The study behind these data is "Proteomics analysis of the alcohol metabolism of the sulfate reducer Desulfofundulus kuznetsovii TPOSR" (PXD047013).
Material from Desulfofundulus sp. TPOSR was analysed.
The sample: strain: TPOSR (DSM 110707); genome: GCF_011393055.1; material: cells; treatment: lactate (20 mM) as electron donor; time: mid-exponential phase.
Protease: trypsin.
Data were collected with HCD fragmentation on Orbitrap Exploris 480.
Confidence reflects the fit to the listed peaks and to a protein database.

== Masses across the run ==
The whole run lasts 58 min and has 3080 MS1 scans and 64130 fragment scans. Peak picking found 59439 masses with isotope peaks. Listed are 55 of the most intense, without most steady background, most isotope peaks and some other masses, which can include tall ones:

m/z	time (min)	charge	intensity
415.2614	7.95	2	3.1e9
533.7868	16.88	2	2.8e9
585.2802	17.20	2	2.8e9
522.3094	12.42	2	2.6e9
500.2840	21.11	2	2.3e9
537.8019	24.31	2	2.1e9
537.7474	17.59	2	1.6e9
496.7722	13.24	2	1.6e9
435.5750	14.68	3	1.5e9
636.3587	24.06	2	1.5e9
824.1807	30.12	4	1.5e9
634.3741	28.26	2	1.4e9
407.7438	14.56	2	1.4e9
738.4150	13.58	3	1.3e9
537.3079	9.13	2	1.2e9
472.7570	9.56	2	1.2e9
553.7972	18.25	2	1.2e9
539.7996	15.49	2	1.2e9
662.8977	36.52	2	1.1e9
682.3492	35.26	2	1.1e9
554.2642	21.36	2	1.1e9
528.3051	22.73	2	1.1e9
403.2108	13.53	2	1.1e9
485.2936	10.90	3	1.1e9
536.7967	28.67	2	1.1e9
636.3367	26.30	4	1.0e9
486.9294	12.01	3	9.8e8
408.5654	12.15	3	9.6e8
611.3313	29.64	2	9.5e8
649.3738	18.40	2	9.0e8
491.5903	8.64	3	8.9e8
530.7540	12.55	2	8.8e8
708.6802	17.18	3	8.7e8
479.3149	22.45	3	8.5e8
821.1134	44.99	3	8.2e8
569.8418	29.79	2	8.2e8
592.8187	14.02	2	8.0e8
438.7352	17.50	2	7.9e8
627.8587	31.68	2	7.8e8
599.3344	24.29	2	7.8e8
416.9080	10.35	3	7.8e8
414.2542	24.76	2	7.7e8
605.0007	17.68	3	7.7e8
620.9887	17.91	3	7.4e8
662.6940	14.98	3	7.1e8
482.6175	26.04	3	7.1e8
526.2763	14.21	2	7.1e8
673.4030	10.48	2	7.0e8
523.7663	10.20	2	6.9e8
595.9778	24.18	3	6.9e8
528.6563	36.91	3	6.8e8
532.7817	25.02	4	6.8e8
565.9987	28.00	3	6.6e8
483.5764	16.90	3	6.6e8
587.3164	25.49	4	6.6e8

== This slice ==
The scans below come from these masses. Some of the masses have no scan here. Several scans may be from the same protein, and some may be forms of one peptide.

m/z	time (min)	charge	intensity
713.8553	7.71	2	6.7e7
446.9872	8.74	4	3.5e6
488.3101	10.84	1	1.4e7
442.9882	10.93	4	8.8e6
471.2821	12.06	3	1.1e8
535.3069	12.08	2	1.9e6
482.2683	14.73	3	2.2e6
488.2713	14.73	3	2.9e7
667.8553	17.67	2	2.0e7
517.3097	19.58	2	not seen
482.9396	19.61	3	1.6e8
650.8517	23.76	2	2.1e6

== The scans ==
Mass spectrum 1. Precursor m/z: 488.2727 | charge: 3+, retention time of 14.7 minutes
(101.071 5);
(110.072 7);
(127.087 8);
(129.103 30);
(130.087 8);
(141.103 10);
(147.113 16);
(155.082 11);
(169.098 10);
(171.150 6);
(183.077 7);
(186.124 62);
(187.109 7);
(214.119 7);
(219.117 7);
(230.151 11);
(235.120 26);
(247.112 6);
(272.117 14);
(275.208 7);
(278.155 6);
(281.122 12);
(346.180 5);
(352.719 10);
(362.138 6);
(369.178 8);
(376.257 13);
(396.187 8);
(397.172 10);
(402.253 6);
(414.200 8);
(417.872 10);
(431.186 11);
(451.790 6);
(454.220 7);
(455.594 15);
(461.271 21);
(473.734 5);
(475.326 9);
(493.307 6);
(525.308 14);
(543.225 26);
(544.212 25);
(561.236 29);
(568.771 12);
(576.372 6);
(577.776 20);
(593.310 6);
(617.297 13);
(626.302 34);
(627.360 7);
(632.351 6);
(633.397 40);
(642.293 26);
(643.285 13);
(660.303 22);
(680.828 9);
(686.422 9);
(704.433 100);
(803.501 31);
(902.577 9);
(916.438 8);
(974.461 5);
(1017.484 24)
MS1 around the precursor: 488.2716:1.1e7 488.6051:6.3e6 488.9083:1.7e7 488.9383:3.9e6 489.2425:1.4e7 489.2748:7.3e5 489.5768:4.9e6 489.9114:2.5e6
Match: QADVM[+15.9949]VVAGTVTKK, firm
Peak identities:
(101.071 5) [a1];
(110.072 7) [unknown];
(127.087 8) [unknown];
(129.103 30) [y1-H2O];
(130.087 8) [y1-NH3];
(141.103 10) [unknown];
(147.113 16) [y1];
(155.082 11) [unknown];
(169.098 10) [unknown];
(171.150 6) [unknown];
(183.077 7) [b2-NH3];
(186.124 62) [unknown];
(187.109 7) [unknown];
(214.119 7) [unknown];
(219.117 7) [internal VM[+15.9949]-CO];
(230.151 11) [internal TK];
(235.120 26) [unknown];
(247.112 6) [internal VM[+15.9949]];
(272.117 14) [unknown];
(275.208 7) [y2];
(278.155 6) [unknown];
(281.122 12) [unknown];
(346.180 5) [internal VM[+15.9949]V];
(352.719 10) [y7++];
(362.138 6) [internal DVM[+15.9949]];
(369.178 8) [unknown];
(376.257 13) [y3];
(396.187 8) [b4-H2O];
(397.172 10) [b4-NH3];
(402.253 6) [y8++];
(414.200 8) [b4];
(417.872 10) [unknown];
(431.186 11) [unknown];
(451.790 6) [y9++];
(454.220 7) [unknown];
(455.594 15) [unknown];
(461.271 21) [unknown];
(473.734 5) [unknown];
(475.326 9) [y4];
(493.307 6) [y10-CH4SO++];
(525.308 14) [y10++];
(543.225 26) [b5-H2O];
(544.212 25) [b5-NH3];
(561.236 29) [b5];
(568.771 12) [unknown];
(576.372 6) [y5];
(577.776 20) [unknown];
(593.310 6) [unknown];
(617.297 13) [unknown];
(626.302 34) [unknown];
(627.360 7) [unknown];
(632.351 6) [y12++];
(633.397 40) [y6];
(642.293 26) [b6-H2O];
(643.285 13) [b6-NH3];
(660.303 22) [b6];
(680.828 9) [unknown];
(686.422 9) [y7-H2O];
(704.433 100) [y7];
(803.501 31) [y8];
(902.577 9) [y9];
(916.438 8) [unknown];
(974.461 5) [unknown];
(1017.484 24) [unknown]

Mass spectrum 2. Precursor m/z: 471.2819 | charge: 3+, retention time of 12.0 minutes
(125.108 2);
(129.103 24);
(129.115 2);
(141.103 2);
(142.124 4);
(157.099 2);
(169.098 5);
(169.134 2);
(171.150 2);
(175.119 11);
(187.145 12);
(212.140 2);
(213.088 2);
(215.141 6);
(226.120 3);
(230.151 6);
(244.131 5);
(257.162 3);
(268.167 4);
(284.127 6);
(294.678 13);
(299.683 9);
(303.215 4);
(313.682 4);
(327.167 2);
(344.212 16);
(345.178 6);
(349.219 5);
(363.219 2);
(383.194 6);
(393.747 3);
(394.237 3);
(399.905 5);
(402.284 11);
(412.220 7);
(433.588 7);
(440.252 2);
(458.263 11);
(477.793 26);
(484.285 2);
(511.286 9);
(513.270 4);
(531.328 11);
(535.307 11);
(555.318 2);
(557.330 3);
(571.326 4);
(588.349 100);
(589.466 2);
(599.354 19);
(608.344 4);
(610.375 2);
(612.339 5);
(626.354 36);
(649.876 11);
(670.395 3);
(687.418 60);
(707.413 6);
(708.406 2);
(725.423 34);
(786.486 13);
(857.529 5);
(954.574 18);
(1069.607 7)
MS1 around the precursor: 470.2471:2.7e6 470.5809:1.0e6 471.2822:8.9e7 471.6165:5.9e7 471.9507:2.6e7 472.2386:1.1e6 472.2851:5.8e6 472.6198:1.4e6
Match: LTKDPAVVGEVKR, firm
Peak identities:
(125.108 2) [unknown];
(129.103 24) [internal VG-CO];
(129.115 2) [immonium R];
(141.103 2) [internal PA-CO];
(142.124 4) [unknown];
(157.099 2) [internal VG];
(169.098 5) [internal PA];
(169.134 2) [unknown];
(171.150 2) [unknown];
(175.119 11) [y1];
(187.145 12) [a2];
(212.140 2) [internal TK-H2O];
(213.088 2) [internal DP];
(215.141 6) [b2];
(226.120 3) [unknown];
(230.151 6) [internal TK];
(244.131 5) [internal KD];
(257.162 3) [y4-H2O++];
(268.167 4) [internal PAV];
(284.127 6) [internal DPA];
(294.678 13) [y5++];
(299.683 9) [unknown];
(303.215 4) [y2];
(313.682 4) [b6++];
(327.167 2) [internal TKD-H2O];
(344.212 16) [y6++];
(345.178 6) [internal TKD];
(349.219 5) [unknown];
(363.219 2) [b7++];
(383.194 6) [internal DPAV];
(393.747 3) [y7++];
(394.237 3) [unknown];
(399.905 5) [y11+++];
(402.284 11) [y3];
(412.220 7) [internal KDPA];
(433.588 7) [y12+++];
(440.252 2) [b4-H2O];
(458.263 11) [b4];
(477.793 26) [y9++];
(484.285 2) [unknown];
(511.286 9) [unknown];
(513.270 4) [unknown];
(531.328 11) [y4];
(535.307 11) [y10++];
(555.318 2) [b5];
(557.330 3) [unknown];
(571.326 4) [y5-NH3];
(588.349 100) [y5];
(589.466 2) [unknown];
(599.354 19) [y11++];
(608.344 4) [b6-H2O];
(610.375 2) [unknown];
(612.339 5) [unknown];
(626.354 36) [b6];
(649.876 11) [y12++];
(670.395 3) [y6-NH3];
(687.418 60) [y6];
(707.413 6) [b7-H2O];
(708.406 2) [unknown];
(725.423 34) [b7];
(786.486 13) [y7];
(857.529 5) [y8];
(954.574 18) [y9];
(1069.607 7) [y10]

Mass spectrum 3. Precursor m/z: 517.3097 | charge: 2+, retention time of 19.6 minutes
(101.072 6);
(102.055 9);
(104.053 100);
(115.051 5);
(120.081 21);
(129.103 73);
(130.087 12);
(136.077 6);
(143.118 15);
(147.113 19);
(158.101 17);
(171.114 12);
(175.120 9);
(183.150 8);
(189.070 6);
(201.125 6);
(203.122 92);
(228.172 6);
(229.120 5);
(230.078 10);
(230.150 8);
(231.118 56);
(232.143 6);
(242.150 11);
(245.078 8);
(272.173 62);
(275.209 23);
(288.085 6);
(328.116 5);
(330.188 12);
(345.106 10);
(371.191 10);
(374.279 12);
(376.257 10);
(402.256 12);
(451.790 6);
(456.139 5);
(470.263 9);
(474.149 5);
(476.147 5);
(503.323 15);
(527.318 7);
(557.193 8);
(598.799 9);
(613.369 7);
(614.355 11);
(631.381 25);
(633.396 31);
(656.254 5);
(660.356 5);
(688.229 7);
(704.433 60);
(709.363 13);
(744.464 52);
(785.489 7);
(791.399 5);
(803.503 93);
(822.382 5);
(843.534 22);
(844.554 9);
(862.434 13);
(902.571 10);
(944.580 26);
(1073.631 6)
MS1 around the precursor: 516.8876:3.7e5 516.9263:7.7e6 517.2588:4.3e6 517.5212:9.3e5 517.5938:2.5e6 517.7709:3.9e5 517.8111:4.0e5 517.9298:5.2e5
Compared with scan 1, this peptide measures about 429.19 Da lighter. Recurring here: scan 1's y2, y3, y6, y7, y8, y8++, y9 and y9++. Shifted by that mass: scan 1's b6 to 231.12 (b2 here).
Match: MVVAGTVTKK, firm
Peak identities:
(101.072 6) [unknown];
(102.055 9) [unknown];
(104.053 100) [immonium M];
(115.051 5) [unknown];
(120.081 21) [unknown];
(129.103 73) [y1-H2O];
(130.087 12) [y1-NH3];
(136.077 6) [unknown];
(143.118 15) [internal VA-CO];
(147.113 19) [y1];
(158.101 17) [unknown];
(171.114 12) [internal VA];
(175.120 9) [unknown];
(183.150 8) [unknown];
(189.070 6) [unknown];
(201.125 6) [internal TV];
(203.122 92) [a2];
(228.172 6) [unknown];
(229.120 5) [unknown];
(230.078 10) [unknown];
(230.150 8) [internal TK];
(231.118 56) [b2];
(232.143 6) [unknown];
(242.150 11) [unknown];
(245.078 8) [unknown];
(272.173 62) [unknown];
(275.209 23) [y2];
(288.085 6) [unknown];
(328.116 5) [unknown];
(330.188 12) [b3];
(345.106 10) [unknown];
(371.191 10) [unknown];
(374.279 12) [unknown];
(376.257 10) [y3];
(402.256 12) [y8++];
(451.790 6) [y9++];
(456.139 5) [unknown];
(470.263 9) [unknown];
(474.149 5) [unknown];
(476.147 5) [unknown];
(503.323 15) [unknown];
(527.318 7) [unknown];
(557.193 8) [unknown];
(598.799 9) [unknown];
(613.369 7) [unknown];
(614.355 11) [unknown];
(631.381 25) [unknown];
(633.396 31) [y6];
(656.254 5) [unknown];
(660.356 5) [unknown];
(688.229 7) [unknown];
(704.433 60) [y7];
(709.363 13) [unknown];
(744.464 52) [unknown];
(785.489 7) [y8-H2O];
(791.399 5) [unknown];
(803.503 93) [y8];
(822.382 5) [unknown];
(843.534 22) [unknown];
(844.554 9) [unknown];
(862.434 13) [unknown];
(902.571 10) [y9];
(944.580 26) [unknown];
(1073.631 6) [unknown]

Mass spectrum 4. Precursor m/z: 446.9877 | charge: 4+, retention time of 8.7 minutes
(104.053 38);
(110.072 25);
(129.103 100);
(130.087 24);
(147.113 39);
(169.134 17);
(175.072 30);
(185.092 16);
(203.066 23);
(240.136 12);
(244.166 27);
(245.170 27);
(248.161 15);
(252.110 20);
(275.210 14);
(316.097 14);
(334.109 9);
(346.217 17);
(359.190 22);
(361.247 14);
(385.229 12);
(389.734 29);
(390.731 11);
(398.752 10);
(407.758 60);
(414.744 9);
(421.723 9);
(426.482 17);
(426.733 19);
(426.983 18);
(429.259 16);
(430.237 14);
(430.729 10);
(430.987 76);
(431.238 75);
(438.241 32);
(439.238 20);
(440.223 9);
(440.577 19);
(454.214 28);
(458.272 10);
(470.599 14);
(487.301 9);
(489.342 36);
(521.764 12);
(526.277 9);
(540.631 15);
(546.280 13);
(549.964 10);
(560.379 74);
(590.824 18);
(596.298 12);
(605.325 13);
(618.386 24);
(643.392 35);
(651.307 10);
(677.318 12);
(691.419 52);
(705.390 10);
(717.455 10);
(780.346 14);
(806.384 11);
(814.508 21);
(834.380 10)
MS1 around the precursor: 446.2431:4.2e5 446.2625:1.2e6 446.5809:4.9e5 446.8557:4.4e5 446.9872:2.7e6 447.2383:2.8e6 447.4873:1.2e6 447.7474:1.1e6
Match: M[+15.9949]EVTKDNHPVEKLTK, firm
Peak identities:
(104.053 38) [immonium M];
(110.072 25) [immonium H];
(129.103 100) [y1-H2O];
(130.087 24) [y1-NH3];
(147.113 39) [y1];
(169.134 17) [unknown];
(175.072 30) [unknown];
(185.092 16) [unknown];
(203.066 23) [unknown];
(240.136 12) [unknown];
(244.166 27) [unknown];
(245.170 27) [unknown];
(248.161 15) [y2];
(252.110 20) [unknown];
(275.210 14) [unknown];
(316.097 14) [unknown];
(334.109 9) [unknown];
(346.217 17) [unknown];
(359.190 22) [unknown];
(361.247 14) [y3];
(385.229 12) [unknown];
(389.734 29) [unknown];
(390.731 11) [unknown];
(398.752 10) [y7-H2O++];
(407.758 60) [y7++];
(414.744 9) [unknown];
(421.723 9) [unknown];
(426.482 17) [unknown];
(426.733 19) [unknown];
(426.983 18) [unknown];
(429.259 16) [unknown];
(430.237 14) [unknown];
(430.729 10) [unknown];
(430.987 76) [precursor-CH4SO++++];
(431.238 75) [precursor-CH4SO++++ M+1];
(438.241 32) [unknown];
(439.238 20) [unknown];
(440.223 9) [unknown];
(440.577 19) [unknown];
(454.214 28) [unknown];
(458.272 10) [unknown];
(470.599 14) [y12+++];
(487.301 9) [unknown];
(489.342 36) [y4];
(521.764 12) [unknown];
(526.277 9) [unknown];
(540.631 15) [unknown];
(546.280 13) [unknown];
(549.964 10) [unknown];
(560.379 74) [unknown];
(590.824 18) [y10++];
(596.298 12) [unknown];
(605.325 13) [unknown];
(618.386 24) [y5];
(643.392 35) [unknown];
(651.307 10) [unknown];
(677.318 12) [unknown];
(691.419 52) [unknown];
(705.390 10) [y12++];
(717.455 10) [y6];
(780.346 14) [unknown];
(806.384 11) [unknown];
(814.508 21) [y7];
(834.380 10) [unknown]

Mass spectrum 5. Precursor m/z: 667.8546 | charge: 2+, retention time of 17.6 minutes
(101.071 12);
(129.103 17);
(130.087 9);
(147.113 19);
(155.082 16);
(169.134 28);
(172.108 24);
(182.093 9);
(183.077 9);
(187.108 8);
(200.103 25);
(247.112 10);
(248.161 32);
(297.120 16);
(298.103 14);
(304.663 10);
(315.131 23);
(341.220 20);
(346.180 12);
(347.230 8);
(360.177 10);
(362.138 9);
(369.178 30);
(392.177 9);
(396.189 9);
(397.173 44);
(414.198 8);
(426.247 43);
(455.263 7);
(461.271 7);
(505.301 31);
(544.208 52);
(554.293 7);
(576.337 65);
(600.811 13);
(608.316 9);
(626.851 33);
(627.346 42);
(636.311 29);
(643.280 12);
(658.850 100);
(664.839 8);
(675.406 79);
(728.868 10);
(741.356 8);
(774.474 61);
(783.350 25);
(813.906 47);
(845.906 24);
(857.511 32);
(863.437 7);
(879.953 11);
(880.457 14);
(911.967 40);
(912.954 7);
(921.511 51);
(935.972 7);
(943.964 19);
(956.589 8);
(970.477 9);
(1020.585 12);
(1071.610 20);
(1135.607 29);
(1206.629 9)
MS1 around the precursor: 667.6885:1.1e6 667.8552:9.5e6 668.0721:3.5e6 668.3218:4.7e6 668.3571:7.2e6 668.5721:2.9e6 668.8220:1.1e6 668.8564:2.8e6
Compared with scan 1, this peptide measures about 128.10 Da lighter. Shared peaks include that scan's b4 and y1. Moved by the same mass: scan 1's y3 to 248.16 (y2 here), y4 to 347.23 (y3 here), y6 to 505.30 (y5 here), y7 to 576.34 (y6 here), y8 to 675.41 (y7 here).
Match: QADVM[+15.9949]VVAGTVTK, firm
Peak identities:
(101.071 12) [a1];
(129.103 17) [y1-H2O];
(130.087 9) [y1-NH3];
(147.113 19) [y1];
(155.082 16) [unknown];
(169.134 28) [unknown];
(172.108 24) [a2];
(182.093 9) [b2-H2O];
(183.077 9) [b2-NH3];
(187.108 8) [unknown];
(200.103 25) [b2];
(247.112 10) [internal VM[+15.9949]];
(248.161 32) [y2];
(297.120 16) [b3-H2O];
(298.103 14) [b3-NH3];
(304.663 10) [unknown];
(315.131 23) [b3];
(341.220 20) [unknown];
(346.180 12) [internal VM[+15.9949]V];
(347.230 8) [y3];
(360.177 10) [unknown];
(362.138 9) [internal DVM[+15.9949]];
(369.178 30) [unknown];
(392.177 9) [unknown];
(396.189 9) [b4-H2O];
(397.173 44) [b4-NH3];
(414.198 8) [b4];
(426.247 43) [unknown];
(455.263 7) [unknown];
(461.271 7) [unknown];
(505.301 31) [y5];
(544.208 52) [b5-NH3];
(554.293 7) [unknown];
(576.337 65) [y6];
(600.811 13) [unknown];
(608.316 9) [unknown];
(626.851 33) [unknown];
(627.346 42) [unknown];
(636.311 29) [unknown];
(643.280 12) [b6-NH3];
(658.850 100) [precursor-H2O++];
(664.839 8) [unknown];
(675.406 79) [y7];
(728.868 10) [unknown];
(741.356 8) [b7-H2O];
(774.474 61) [y8];
(783.350 25) [unknown];
(813.906 47) [unknown];
(845.906 24) [unknown];
(857.511 32) [y9-CH4SO];
(863.437 7) [unknown];
(879.953 11) [unknown];
(880.457 14) [unknown];
(911.967 40) [unknown];
(912.954 7) [unknown];
(921.511 51) [y9];
(935.972 7) [unknown];
(943.964 19) [unknown];
(956.589 8) [unknown];
(970.477 9) [b10-H2O];
(1020.585 12) [y10];
(1071.610 20) [y11-CH4SO];
(1135.607 29) [y11];
(1206.629 9) [unknown]

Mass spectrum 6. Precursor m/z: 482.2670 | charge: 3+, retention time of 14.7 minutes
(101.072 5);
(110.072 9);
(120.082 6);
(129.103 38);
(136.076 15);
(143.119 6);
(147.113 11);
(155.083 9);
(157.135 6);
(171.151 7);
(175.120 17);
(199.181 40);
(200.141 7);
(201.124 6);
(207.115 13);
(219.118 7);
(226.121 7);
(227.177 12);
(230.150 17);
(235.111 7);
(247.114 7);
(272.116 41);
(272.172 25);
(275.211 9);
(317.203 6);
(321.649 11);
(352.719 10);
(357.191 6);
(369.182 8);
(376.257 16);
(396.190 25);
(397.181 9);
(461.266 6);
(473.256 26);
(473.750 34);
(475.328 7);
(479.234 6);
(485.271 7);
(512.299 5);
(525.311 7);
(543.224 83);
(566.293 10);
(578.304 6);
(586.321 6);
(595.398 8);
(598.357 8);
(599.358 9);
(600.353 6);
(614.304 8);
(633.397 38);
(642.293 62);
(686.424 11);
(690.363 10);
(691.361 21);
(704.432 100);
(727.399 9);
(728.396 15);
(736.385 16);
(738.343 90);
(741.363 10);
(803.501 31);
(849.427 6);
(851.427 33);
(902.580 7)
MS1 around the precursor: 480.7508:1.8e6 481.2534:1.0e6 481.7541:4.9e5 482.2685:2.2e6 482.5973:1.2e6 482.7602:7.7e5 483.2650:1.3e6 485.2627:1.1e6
Relative to scan 1, this peptide measures about 18.02 Da lighter. Recurring here: that scan's y3, y4, y6, y7, y7++, y8, y9 and y10++. Shifted by that mass: that scan's b4 to 396.19, b5 to 543.22, b6 to 642.29.
Match: QAD[-18.0106]VM[+15.9949]VVAGTVTKK, good
Peak identities:
(101.072 5) [a1];
(110.072 9) [unknown];
(120.082 6) [unknown];
(129.103 38) [y1-H2O];
(136.076 15) [unknown];
(143.119 6) [unknown];
(147.113 11) [y1];
(155.083 9) [unknown];
(157.135 6) [unknown];
(171.151 7) [unknown];
(175.120 17) [unknown];
(199.181 40) [unknown];
(200.141 7) [unknown];
(201.124 6) [unknown];
(207.115 13) [unknown];
(219.118 7) [unknown];
(226.121 7) [unknown];
(227.177 12) [unknown];
(230.150 17) [unknown];
(235.111 7) [unknown];
(247.114 7) [unknown];
(272.116 41) [unknown];
(272.172 25) [unknown];
(275.211 9) [y2];
(317.203 6) [y6++];
(321.649 11) [unknown];
(352.719 10) [y7++];
(357.191 6) [unknown];
(369.182 8) [unknown];
(376.257 16) [y3];
(396.190 25) [b4];
(397.181 9) [unknown];
(461.266 6) [unknown];
(473.256 26) [unknown];
(473.750 34) [unknown];
(475.328 7) [y4];
(479.234 6) [unknown];
(485.271 7) [unknown];
(512.299 5) [unknown];
(525.311 7) [y10++];
(543.224 83) [b5];
(566.293 10) [unknown];
(578.304 6) [unknown];
(586.321 6) [unknown];
(595.398 8) [unknown];
(598.357 8) [unknown];
(599.358 9) [unknown];
(600.353 6) [unknown];
(614.304 8) [unknown];
(633.397 38) [y6];
(642.293 62) [b6];
(686.424 11) [y7-H2O];
(690.363 10) [unknown];
(691.361 21) [unknown];
(704.432 100) [y7];
(727.399 9) [unknown];
(728.396 15) [unknown];
(736.385 16) [unknown];
(738.343 90) [unknown];
(741.363 10) [b7];
(803.501 31) [y8];
(849.427 6) [unknown];
(851.427 33) [unknown];
(902.580 7) [y9]

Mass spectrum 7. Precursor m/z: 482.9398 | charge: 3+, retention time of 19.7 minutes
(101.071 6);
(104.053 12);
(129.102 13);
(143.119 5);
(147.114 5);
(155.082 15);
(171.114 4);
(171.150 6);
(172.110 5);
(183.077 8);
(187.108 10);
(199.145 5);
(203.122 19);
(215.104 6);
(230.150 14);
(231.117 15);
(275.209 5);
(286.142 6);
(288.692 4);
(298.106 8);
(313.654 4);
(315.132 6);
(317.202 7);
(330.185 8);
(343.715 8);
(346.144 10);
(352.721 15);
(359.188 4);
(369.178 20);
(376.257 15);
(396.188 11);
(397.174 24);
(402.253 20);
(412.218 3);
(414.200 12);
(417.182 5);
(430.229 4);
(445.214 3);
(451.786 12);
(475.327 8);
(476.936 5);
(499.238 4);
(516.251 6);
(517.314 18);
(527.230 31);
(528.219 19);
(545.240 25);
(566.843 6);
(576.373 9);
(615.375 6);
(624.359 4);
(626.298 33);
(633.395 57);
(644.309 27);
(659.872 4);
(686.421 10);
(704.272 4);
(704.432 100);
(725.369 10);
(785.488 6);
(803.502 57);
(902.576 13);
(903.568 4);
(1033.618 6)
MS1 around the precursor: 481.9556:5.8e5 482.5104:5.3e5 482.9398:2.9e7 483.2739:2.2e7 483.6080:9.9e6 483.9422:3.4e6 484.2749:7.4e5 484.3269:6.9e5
Compared with scan 1, this peptide measures about 16.00 Da lighter. The peaks in common include scan 1's y5, y6, y7, y7++, y8, y8++, y9 and y9++. Moved by the same mass, divided by the ion's charge: scan 1's b5 to 545.24, b6 to 644.31, y10++ to 517.31, y12++ to 624.36.
Match: QADVMVVAGTVTKK, firm
Peak identities:
(101.071 6) [a1];
(104.053 12) [immonium M];
(129.102 13) [y1-H2O];
(143.119 5) [internal VA-CO];
(147.114 5) [y1];
(155.082 15) [unknown];
(171.114 4) [internal VA];
(171.150 6) [internal VV-CO];
(172.110 5) [a2];
(183.077 8) [b2-NH3];
(187.108 10) [internal DV-CO];
(199.145 5) [internal VV];
(203.122 19) [internal VM-CO];
(215.104 6) [internal DV];
(230.150 14) [internal TK];
(231.117 15) [internal VM];
(275.209 5) [y2];
(286.142 6) [internal ADV];
(288.692 4) [y5++];
(298.106 8) [b3-NH3];
(313.654 4) [unknown];
(315.132 6) [b3];
(317.202 7) [y6++];
(330.185 8) [internal VMV];
(343.715 8) [y7-H2O++];
(346.144 10) [internal DVM];
(352.721 15) [y7++];
(359.188 4) [unknown];
(369.178 20) [unknown];
(376.257 15) [y3];
(396.188 11) [b4-H2O];
(397.174 24) [b4-NH3];
(402.253 20) [y8++];
(412.218 3) [unknown];
(414.200 12) [b4];
(417.182 5) [internal ADVM];
(430.229 4) [unknown];
(445.214 3) [internal DVMV];
(451.786 12) [y9++];
(475.327 8) [y4];
(476.936 5) [precursor-H2O+++];
(499.238 4) [unknown];
(516.251 6) [unknown];
(517.314 18) [y10++];
(527.230 31) [b5-H2O];
(528.219 19) [b5-NH3];
(545.240 25) [b5];
(566.843 6) [y11++];
(576.373 9) [y5];
(615.375 6) [unknown];
(624.359 4) [y12++];
(626.298 33) [b6-H2O];
(633.395 57) [y6];
(644.309 27) [b6];
(659.872 4) [y13++];
(686.421 10) [y7-H2O];
(704.272 4) [unknown];
(704.432 100) [y7];
(725.369 10) [b7-H2O];
(785.488 6) [y8-H2O];
(803.502 57) [y8];
(902.576 13) [y9];
(903.568 4) [unknown];
(1033.618 6) [y10]

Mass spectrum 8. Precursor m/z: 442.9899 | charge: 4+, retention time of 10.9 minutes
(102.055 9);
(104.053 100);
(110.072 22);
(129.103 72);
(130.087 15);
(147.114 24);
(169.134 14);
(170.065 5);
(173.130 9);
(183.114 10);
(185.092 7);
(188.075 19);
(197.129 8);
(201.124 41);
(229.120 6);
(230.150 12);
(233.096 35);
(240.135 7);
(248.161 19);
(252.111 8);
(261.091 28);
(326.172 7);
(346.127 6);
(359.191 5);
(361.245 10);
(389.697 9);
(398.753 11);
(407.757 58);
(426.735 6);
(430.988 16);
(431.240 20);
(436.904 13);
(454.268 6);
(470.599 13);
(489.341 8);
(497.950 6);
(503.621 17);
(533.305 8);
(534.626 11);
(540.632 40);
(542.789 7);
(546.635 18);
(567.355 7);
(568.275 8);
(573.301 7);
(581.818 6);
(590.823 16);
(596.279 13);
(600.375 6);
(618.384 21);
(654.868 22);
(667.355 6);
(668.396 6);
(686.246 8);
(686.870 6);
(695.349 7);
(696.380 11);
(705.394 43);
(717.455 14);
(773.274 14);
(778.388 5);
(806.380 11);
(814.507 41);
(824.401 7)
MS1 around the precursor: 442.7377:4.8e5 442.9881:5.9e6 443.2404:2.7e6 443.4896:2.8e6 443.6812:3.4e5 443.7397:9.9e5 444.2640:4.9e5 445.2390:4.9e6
Relative to scan 4, this peptide measures about 15.99 Da lighter. Shared peaks include scan 4's y4, y5, y6, y7, y7++, y10++, y12++ and y12+++.
Match: MEVTKDNHPVEKLTK, firm
Peak identities:
(102.055 9) [immonium E];
(104.053 100) [immonium M];
(110.072 22) [immonium H];
(129.103 72) [y1-H2O];
(130.087 15) [y1-NH3];
(147.114 24) [y1];
(169.134 14) [internal PV-CO];
(170.065 5) [unknown];
(173.130 9) [internal VT-CO];
(183.114 10) [internal VT-H2O];
(185.092 7) [unknown];
(188.075 19) [unknown];
(197.129 8) [internal PV];
(201.124 41) [internal VT];
(229.120 6) [internal EV];
(230.150 12) [y2-H2O];
(233.096 35) [a2];
(240.135 7) [unknown];
(248.161 19) [y2];
(252.111 8) [internal NH];
(261.091 28) [b2];
(326.172 7) [internal PVE];
(346.127 6) [unknown];
(359.191 5) [unknown];
(361.245 10) [y3];
(389.697 9) [unknown];
(398.753 11) [y7-H2O++];
(407.757 58) [y7++];
(426.735 6) [unknown];
(430.988 16) [unknown];
(431.240 20) [unknown];
(436.904 13) [unknown];
(454.268 6) [internal PVEK];
(470.599 13) [y12+++];
(489.341 8) [y4];
(497.950 6) [unknown];
(503.621 17) [y13+++];
(533.305 8) [y9++];
(534.626 11) [unknown];
(540.632 40) [unknown];
(542.789 7) [unknown];
(546.635 18) [y14+++];
(567.355 7) [internal PVEKL];
(568.275 8) [unknown];
(573.301 7) [unknown];
(581.818 6) [y10-H2O++];
(590.823 16) [y10++];
(596.279 13) [unknown];
(600.375 6) [y5-H2O];
(618.384 21) [y5];
(654.868 22) [y11++];
(667.355 6) [unknown];
(668.396 6) [internal PVEKLT];
(686.246 8) [unknown];
(686.870 6) [unknown];
(695.349 7) [unknown];
(696.380 11) [unknown];
(705.394 43) [y12++];
(717.455 14) [y6];
(773.274 14) [unknown];
(778.388 5) [unknown];
(806.380 11) [unknown];
(814.507 41) [y7];
(824.401 7) [unknown]

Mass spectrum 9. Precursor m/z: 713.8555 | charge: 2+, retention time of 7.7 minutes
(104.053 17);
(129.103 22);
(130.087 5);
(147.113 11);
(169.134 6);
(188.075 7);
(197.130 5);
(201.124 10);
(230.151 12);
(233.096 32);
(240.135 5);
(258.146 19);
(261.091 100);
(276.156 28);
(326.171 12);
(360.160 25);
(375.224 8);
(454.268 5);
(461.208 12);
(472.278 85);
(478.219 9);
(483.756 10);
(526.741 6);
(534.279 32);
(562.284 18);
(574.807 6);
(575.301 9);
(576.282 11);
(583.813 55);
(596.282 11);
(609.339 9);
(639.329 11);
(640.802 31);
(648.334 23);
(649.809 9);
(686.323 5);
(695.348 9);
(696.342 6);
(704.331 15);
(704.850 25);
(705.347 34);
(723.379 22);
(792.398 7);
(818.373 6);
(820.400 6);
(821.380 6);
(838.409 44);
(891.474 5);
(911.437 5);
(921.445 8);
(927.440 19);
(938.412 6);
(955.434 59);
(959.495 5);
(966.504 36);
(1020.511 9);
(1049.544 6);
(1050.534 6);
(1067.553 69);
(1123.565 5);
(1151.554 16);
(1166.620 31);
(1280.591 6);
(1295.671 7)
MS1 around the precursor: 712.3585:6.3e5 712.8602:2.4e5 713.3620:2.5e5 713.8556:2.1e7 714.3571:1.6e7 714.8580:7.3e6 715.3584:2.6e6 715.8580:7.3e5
Compared with scan 8, the neutral mass is about 342.23 Da lighter. The peaks in common include that scan's b2 and y1. Shifted by that mass, divided by the ion's charge: scan 8's y5 to 276.16 (y2 here), y6 to 375.22 (y3 here), y7 to 472.28 (y4 here), y11++ to 483.76 (y8++ here), y12++ to 534.28 (y9++ here).
Match: MEVTKDNHPVEK, firm
Peak identities:
(104.053 17) [immonium M];
(129.103 22) [y1-H2O];
(130.087 5) [y1-NH3];
(147.113 11) [y1];
(169.134 6) [internal PV-CO];
(188.075 7) [unknown];
(197.130 5) [internal PV];
(201.124 10) [internal VT];
(230.151 12) [internal TK];
(233.096 32) [a2];
(240.135 5) [unknown];
(258.146 19) [y2-H2O];
(261.091 100) [b2];
(276.156 28) [y2];
(326.171 12) [internal PVE];
(360.160 25) [b3];
(375.224 8) [y3];
(454.268 5) [y4-H2O];
(461.208 12) [b4];
(472.278 85) [y4];
(478.219 9) [b8++];
(483.756 10) [y8++];
(526.741 6) [unknown];
(534.279 32) [y9++];
(562.284 18) [unknown];
(574.807 6) [y10-H2O++];
(575.301 9) [y10-NH3++];
(576.282 11) [b10++];
(583.813 55) [y10++];
(596.282 11) [unknown];
(609.339 9) [y5];
(639.329 11) [y11-H2O++];
(640.802 31) [b11++];
(648.334 23) [y11++];
(649.809 9) [unknown];
(686.323 5) [b6-H2O];
(695.348 9) [unknown];
(696.342 6) [unknown];
(704.331 15) [b6];
(704.850 25) [precursor-H2O++];
(705.347 34) [precursor-NH3++];
(723.379 22) [y6];
(792.398 7) [unknown];
(818.373 6) [b7];
(820.400 6) [y7-H2O];
(821.380 6) [y7-NH3];
(838.409 44) [y7];
(891.474 5) [unknown];
(911.437 5) [unknown];
(921.445 8) [unknown];
(927.440 19) [a8];
(938.412 6) [b8-NH3];
(955.434 59) [b8];
(959.495 5) [unknown];
(966.504 36) [y8];
(1020.511 9) [unknown];
(1049.544 6) [y9-H2O];
(1050.534 6) [y9-NH3];
(1067.553 69) [y9];
(1123.565 5) [a10];
(1151.554 16) [b10];
(1166.620 31) [y10];
(1280.591 6) [b11];
(1295.671 7) [y11]

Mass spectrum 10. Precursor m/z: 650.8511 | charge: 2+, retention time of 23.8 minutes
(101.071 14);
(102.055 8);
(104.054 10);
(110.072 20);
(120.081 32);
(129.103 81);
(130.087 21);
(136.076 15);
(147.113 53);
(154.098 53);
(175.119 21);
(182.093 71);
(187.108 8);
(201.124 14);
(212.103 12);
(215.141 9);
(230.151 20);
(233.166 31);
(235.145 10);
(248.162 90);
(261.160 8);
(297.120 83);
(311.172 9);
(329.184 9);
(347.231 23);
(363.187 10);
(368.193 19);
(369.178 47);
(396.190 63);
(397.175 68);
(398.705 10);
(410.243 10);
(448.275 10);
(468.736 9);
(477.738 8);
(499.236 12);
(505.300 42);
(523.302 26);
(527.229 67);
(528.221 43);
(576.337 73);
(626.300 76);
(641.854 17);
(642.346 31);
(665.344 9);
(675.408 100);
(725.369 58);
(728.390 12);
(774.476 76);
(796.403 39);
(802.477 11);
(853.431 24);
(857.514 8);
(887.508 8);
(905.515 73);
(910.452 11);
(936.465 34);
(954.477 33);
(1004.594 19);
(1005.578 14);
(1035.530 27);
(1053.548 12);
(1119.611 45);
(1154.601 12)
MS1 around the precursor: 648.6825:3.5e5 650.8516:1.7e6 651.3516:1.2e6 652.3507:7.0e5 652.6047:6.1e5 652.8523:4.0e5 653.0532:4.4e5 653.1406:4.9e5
Match: QAD[-18.0106]VMVVAGTVTK, tentative
Peak identities:
(101.071 14) [a1];
(102.055 8) [unknown];
(104.054 10) [immonium M];
(110.072 20) [unknown];
(120.081 32) [unknown];
(129.103 81) [y1-H2O];
(130.087 21) [y1-NH3];
(136.076 15) [unknown];
(147.113 53) [y1];
(154.098 53) [unknown];
(175.119 21) [unknown];
(182.093 71) [b2-H2O];
(187.108 8) [unknown];
(201.124 14) [internal TV];
(212.103 12) [unknown];
(215.141 9) [unknown];
(230.151 20) [y2-H2O];
(233.166 31) [unknown];
(235.145 10) [unknown];
(248.162 90) [y2];
(261.160 8) [unknown];
(297.120 83) [b3];
(311.172 9) [unknown];
(329.184 9) [internal VAGT];
(347.231 23) [y3];
(363.187 10) [unknown];
(368.193 19) [a4];
(369.178 47) [unknown];
(396.190 63) [b4];
(397.175 68) [unknown];
(398.705 10) [unknown];
(410.243 10) [unknown];
(448.275 10) [y4];
(468.736 9) [unknown];
(477.738 8) [unknown];
(499.236 12) [a5];
(505.300 42) [y5];
(523.302 26) [unknown];
(527.229 67) [b5];
(528.221 43) [unknown];
(576.337 73) [y6];
(626.300 76) [b6];
(641.854 17) [precursor-H2O++];
(642.346 31) [precursor-NH3++];
(665.344 9) [unknown];
(675.408 100) [y7];
(725.369 58) [b7];
(728.390 12) [unknown];
(774.476 76) [y8];
(796.403 39) [b8];
(802.477 11) [unknown];
(853.431 24) [b9];
(857.514 8) [unknown];
(887.508 8) [y9-H2O];
(905.515 73) [y9];
(910.452 11) [unknown];
(936.465 34) [b10-H2O];
(954.477 33) [b10];
(1004.594 19) [y10];
(1005.578 14) [unknown];
(1035.530 27) [b11-H2O];
(1053.548 12) [b11];
(1119.611 45) [unknown];
(1154.601 12) [b12]

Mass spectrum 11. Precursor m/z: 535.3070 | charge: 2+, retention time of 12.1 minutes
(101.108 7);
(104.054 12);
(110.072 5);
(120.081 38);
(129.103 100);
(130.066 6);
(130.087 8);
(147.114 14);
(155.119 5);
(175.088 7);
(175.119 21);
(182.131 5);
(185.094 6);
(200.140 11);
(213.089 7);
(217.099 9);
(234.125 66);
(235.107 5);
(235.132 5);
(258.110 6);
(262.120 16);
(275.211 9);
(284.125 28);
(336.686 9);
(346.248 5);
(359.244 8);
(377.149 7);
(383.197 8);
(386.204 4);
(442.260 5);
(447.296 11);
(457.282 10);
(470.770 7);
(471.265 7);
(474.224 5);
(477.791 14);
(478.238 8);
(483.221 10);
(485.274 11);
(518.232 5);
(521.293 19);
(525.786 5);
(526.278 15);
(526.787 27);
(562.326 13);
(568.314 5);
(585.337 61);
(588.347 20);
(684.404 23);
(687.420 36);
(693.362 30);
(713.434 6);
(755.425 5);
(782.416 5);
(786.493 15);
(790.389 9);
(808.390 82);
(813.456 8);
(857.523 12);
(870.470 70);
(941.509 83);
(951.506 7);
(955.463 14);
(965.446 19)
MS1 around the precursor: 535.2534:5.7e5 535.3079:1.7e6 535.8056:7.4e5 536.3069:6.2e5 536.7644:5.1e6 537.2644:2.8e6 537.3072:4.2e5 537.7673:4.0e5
Compared with scan 2, the neutral mass is about 342.22 Da lighter. Recurring here: that scan's y1, y5, y6, y7, y8 and y9++. Moved by the same mass: that scan's b5 to 213.09 (b2 here), b6 to 284.13 (b3 here), b7 to 383.20 (b4 here).
Match: DPAVVGEVKR, firm
Peak identities:
(101.108 7) [immonium K];
(104.054 12) [unknown];
(110.072 5) [unknown];
(120.081 38) [unknown];
(129.103 100) [unknown];
(130.066 6) [unknown];
(130.087 8) [unknown];
(147.114 14) [unknown];
(155.119 5) [unknown];
(175.088 7) [unknown];
(175.119 21) [y1];
(182.131 5) [unknown];
(185.094 6) [a2];
(200.140 11) [unknown];
(213.089 7) [b2];
(217.099 9) [unknown];
(234.125 66) [unknown];
(235.107 5) [unknown];
(235.132 5) [unknown];
(258.110 6) [unknown];
(262.120 16) [unknown];
(275.211 9) [unknown];
(284.125 28) [b3];
(336.686 9) [unknown];
(346.248 5) [unknown];
(359.244 8) [unknown];
(377.149 7) [unknown];
(383.197 8) [b4];
(386.204 4) [unknown];
(442.260 5) [unknown];
(447.296 11) [unknown];
(457.282 10) [unknown];
(470.770 7) [unknown];
(471.265 7) [unknown];
(474.224 5) [unknown];
(477.791 14) [y9++];
(478.238 8) [unknown];
(483.221 10) [unknown];
(485.274 11) [unknown];
(518.232 5) [unknown];
(521.293 19) [unknown];
(525.786 5) [unknown];
(526.278 15) [unknown];
(526.787 27) [precursor-NH3++];
(562.326 13) [unknown];
(568.314 5) [unknown];
(585.337 61) [unknown];
(588.347 20) [y5];
(684.404 23) [unknown];
(687.420 36) [y6];
(693.362 30) [unknown];
(713.434 6) [unknown];
(755.425 5) [unknown];
(782.416 5) [unknown];
(786.493 15) [y7];
(790.389 9) [unknown];
(808.390 82) [unknown];
(813.456 8) [unknown];
(857.523 12) [y8];
(870.470 70) [unknown];
(941.509 83) [unknown];
(951.506 7) [unknown];
(955.463 14) [unknown];
(965.446 19) [unknown]

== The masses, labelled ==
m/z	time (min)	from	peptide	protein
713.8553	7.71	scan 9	MEVTKDNHPVEK	nuoB
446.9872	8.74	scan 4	M[+15.9949]EVTKDNHPVEKLTK	nuoB
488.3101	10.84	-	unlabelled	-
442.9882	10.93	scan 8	MEVTKDNHPVEKLTK	nuoB
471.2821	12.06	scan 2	LTKDPAVVGEVKR	nuoB
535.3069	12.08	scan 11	DPAVVGEVKR	nuoB
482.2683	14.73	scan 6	QAD[-18.0106]VM[+15.9949]VVAGTVTKK	a variant or close relative of nuoB
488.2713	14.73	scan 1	QADVM[+15.9949]VVAGTVTKK	a variant or close relative of nuoB
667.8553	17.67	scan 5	QADVM[+15.9949]VVAGTVTK	a variant or close relative of nuoB
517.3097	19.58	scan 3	MVVAGTVTKK	a variant or close relative of nuoB
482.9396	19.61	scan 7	QADVMVVAGTVTKK	a variant or close relative of nuoB
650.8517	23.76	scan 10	QAD[-18.0106]VMVVAGTVTK (only a guess)	a variant or close relative of nuoB, if the peptide is right

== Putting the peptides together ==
- Scans 1, 2, 3, 4, 5, 6, 7, 8, 9 and 11: 7 peptides of NADH-quinone oxidoreductase subunit B (nuoB, A0A1M6KVK7, Desulfofundulus thermosubterraneus) or of its close relatives. Scan 10 may belong here too.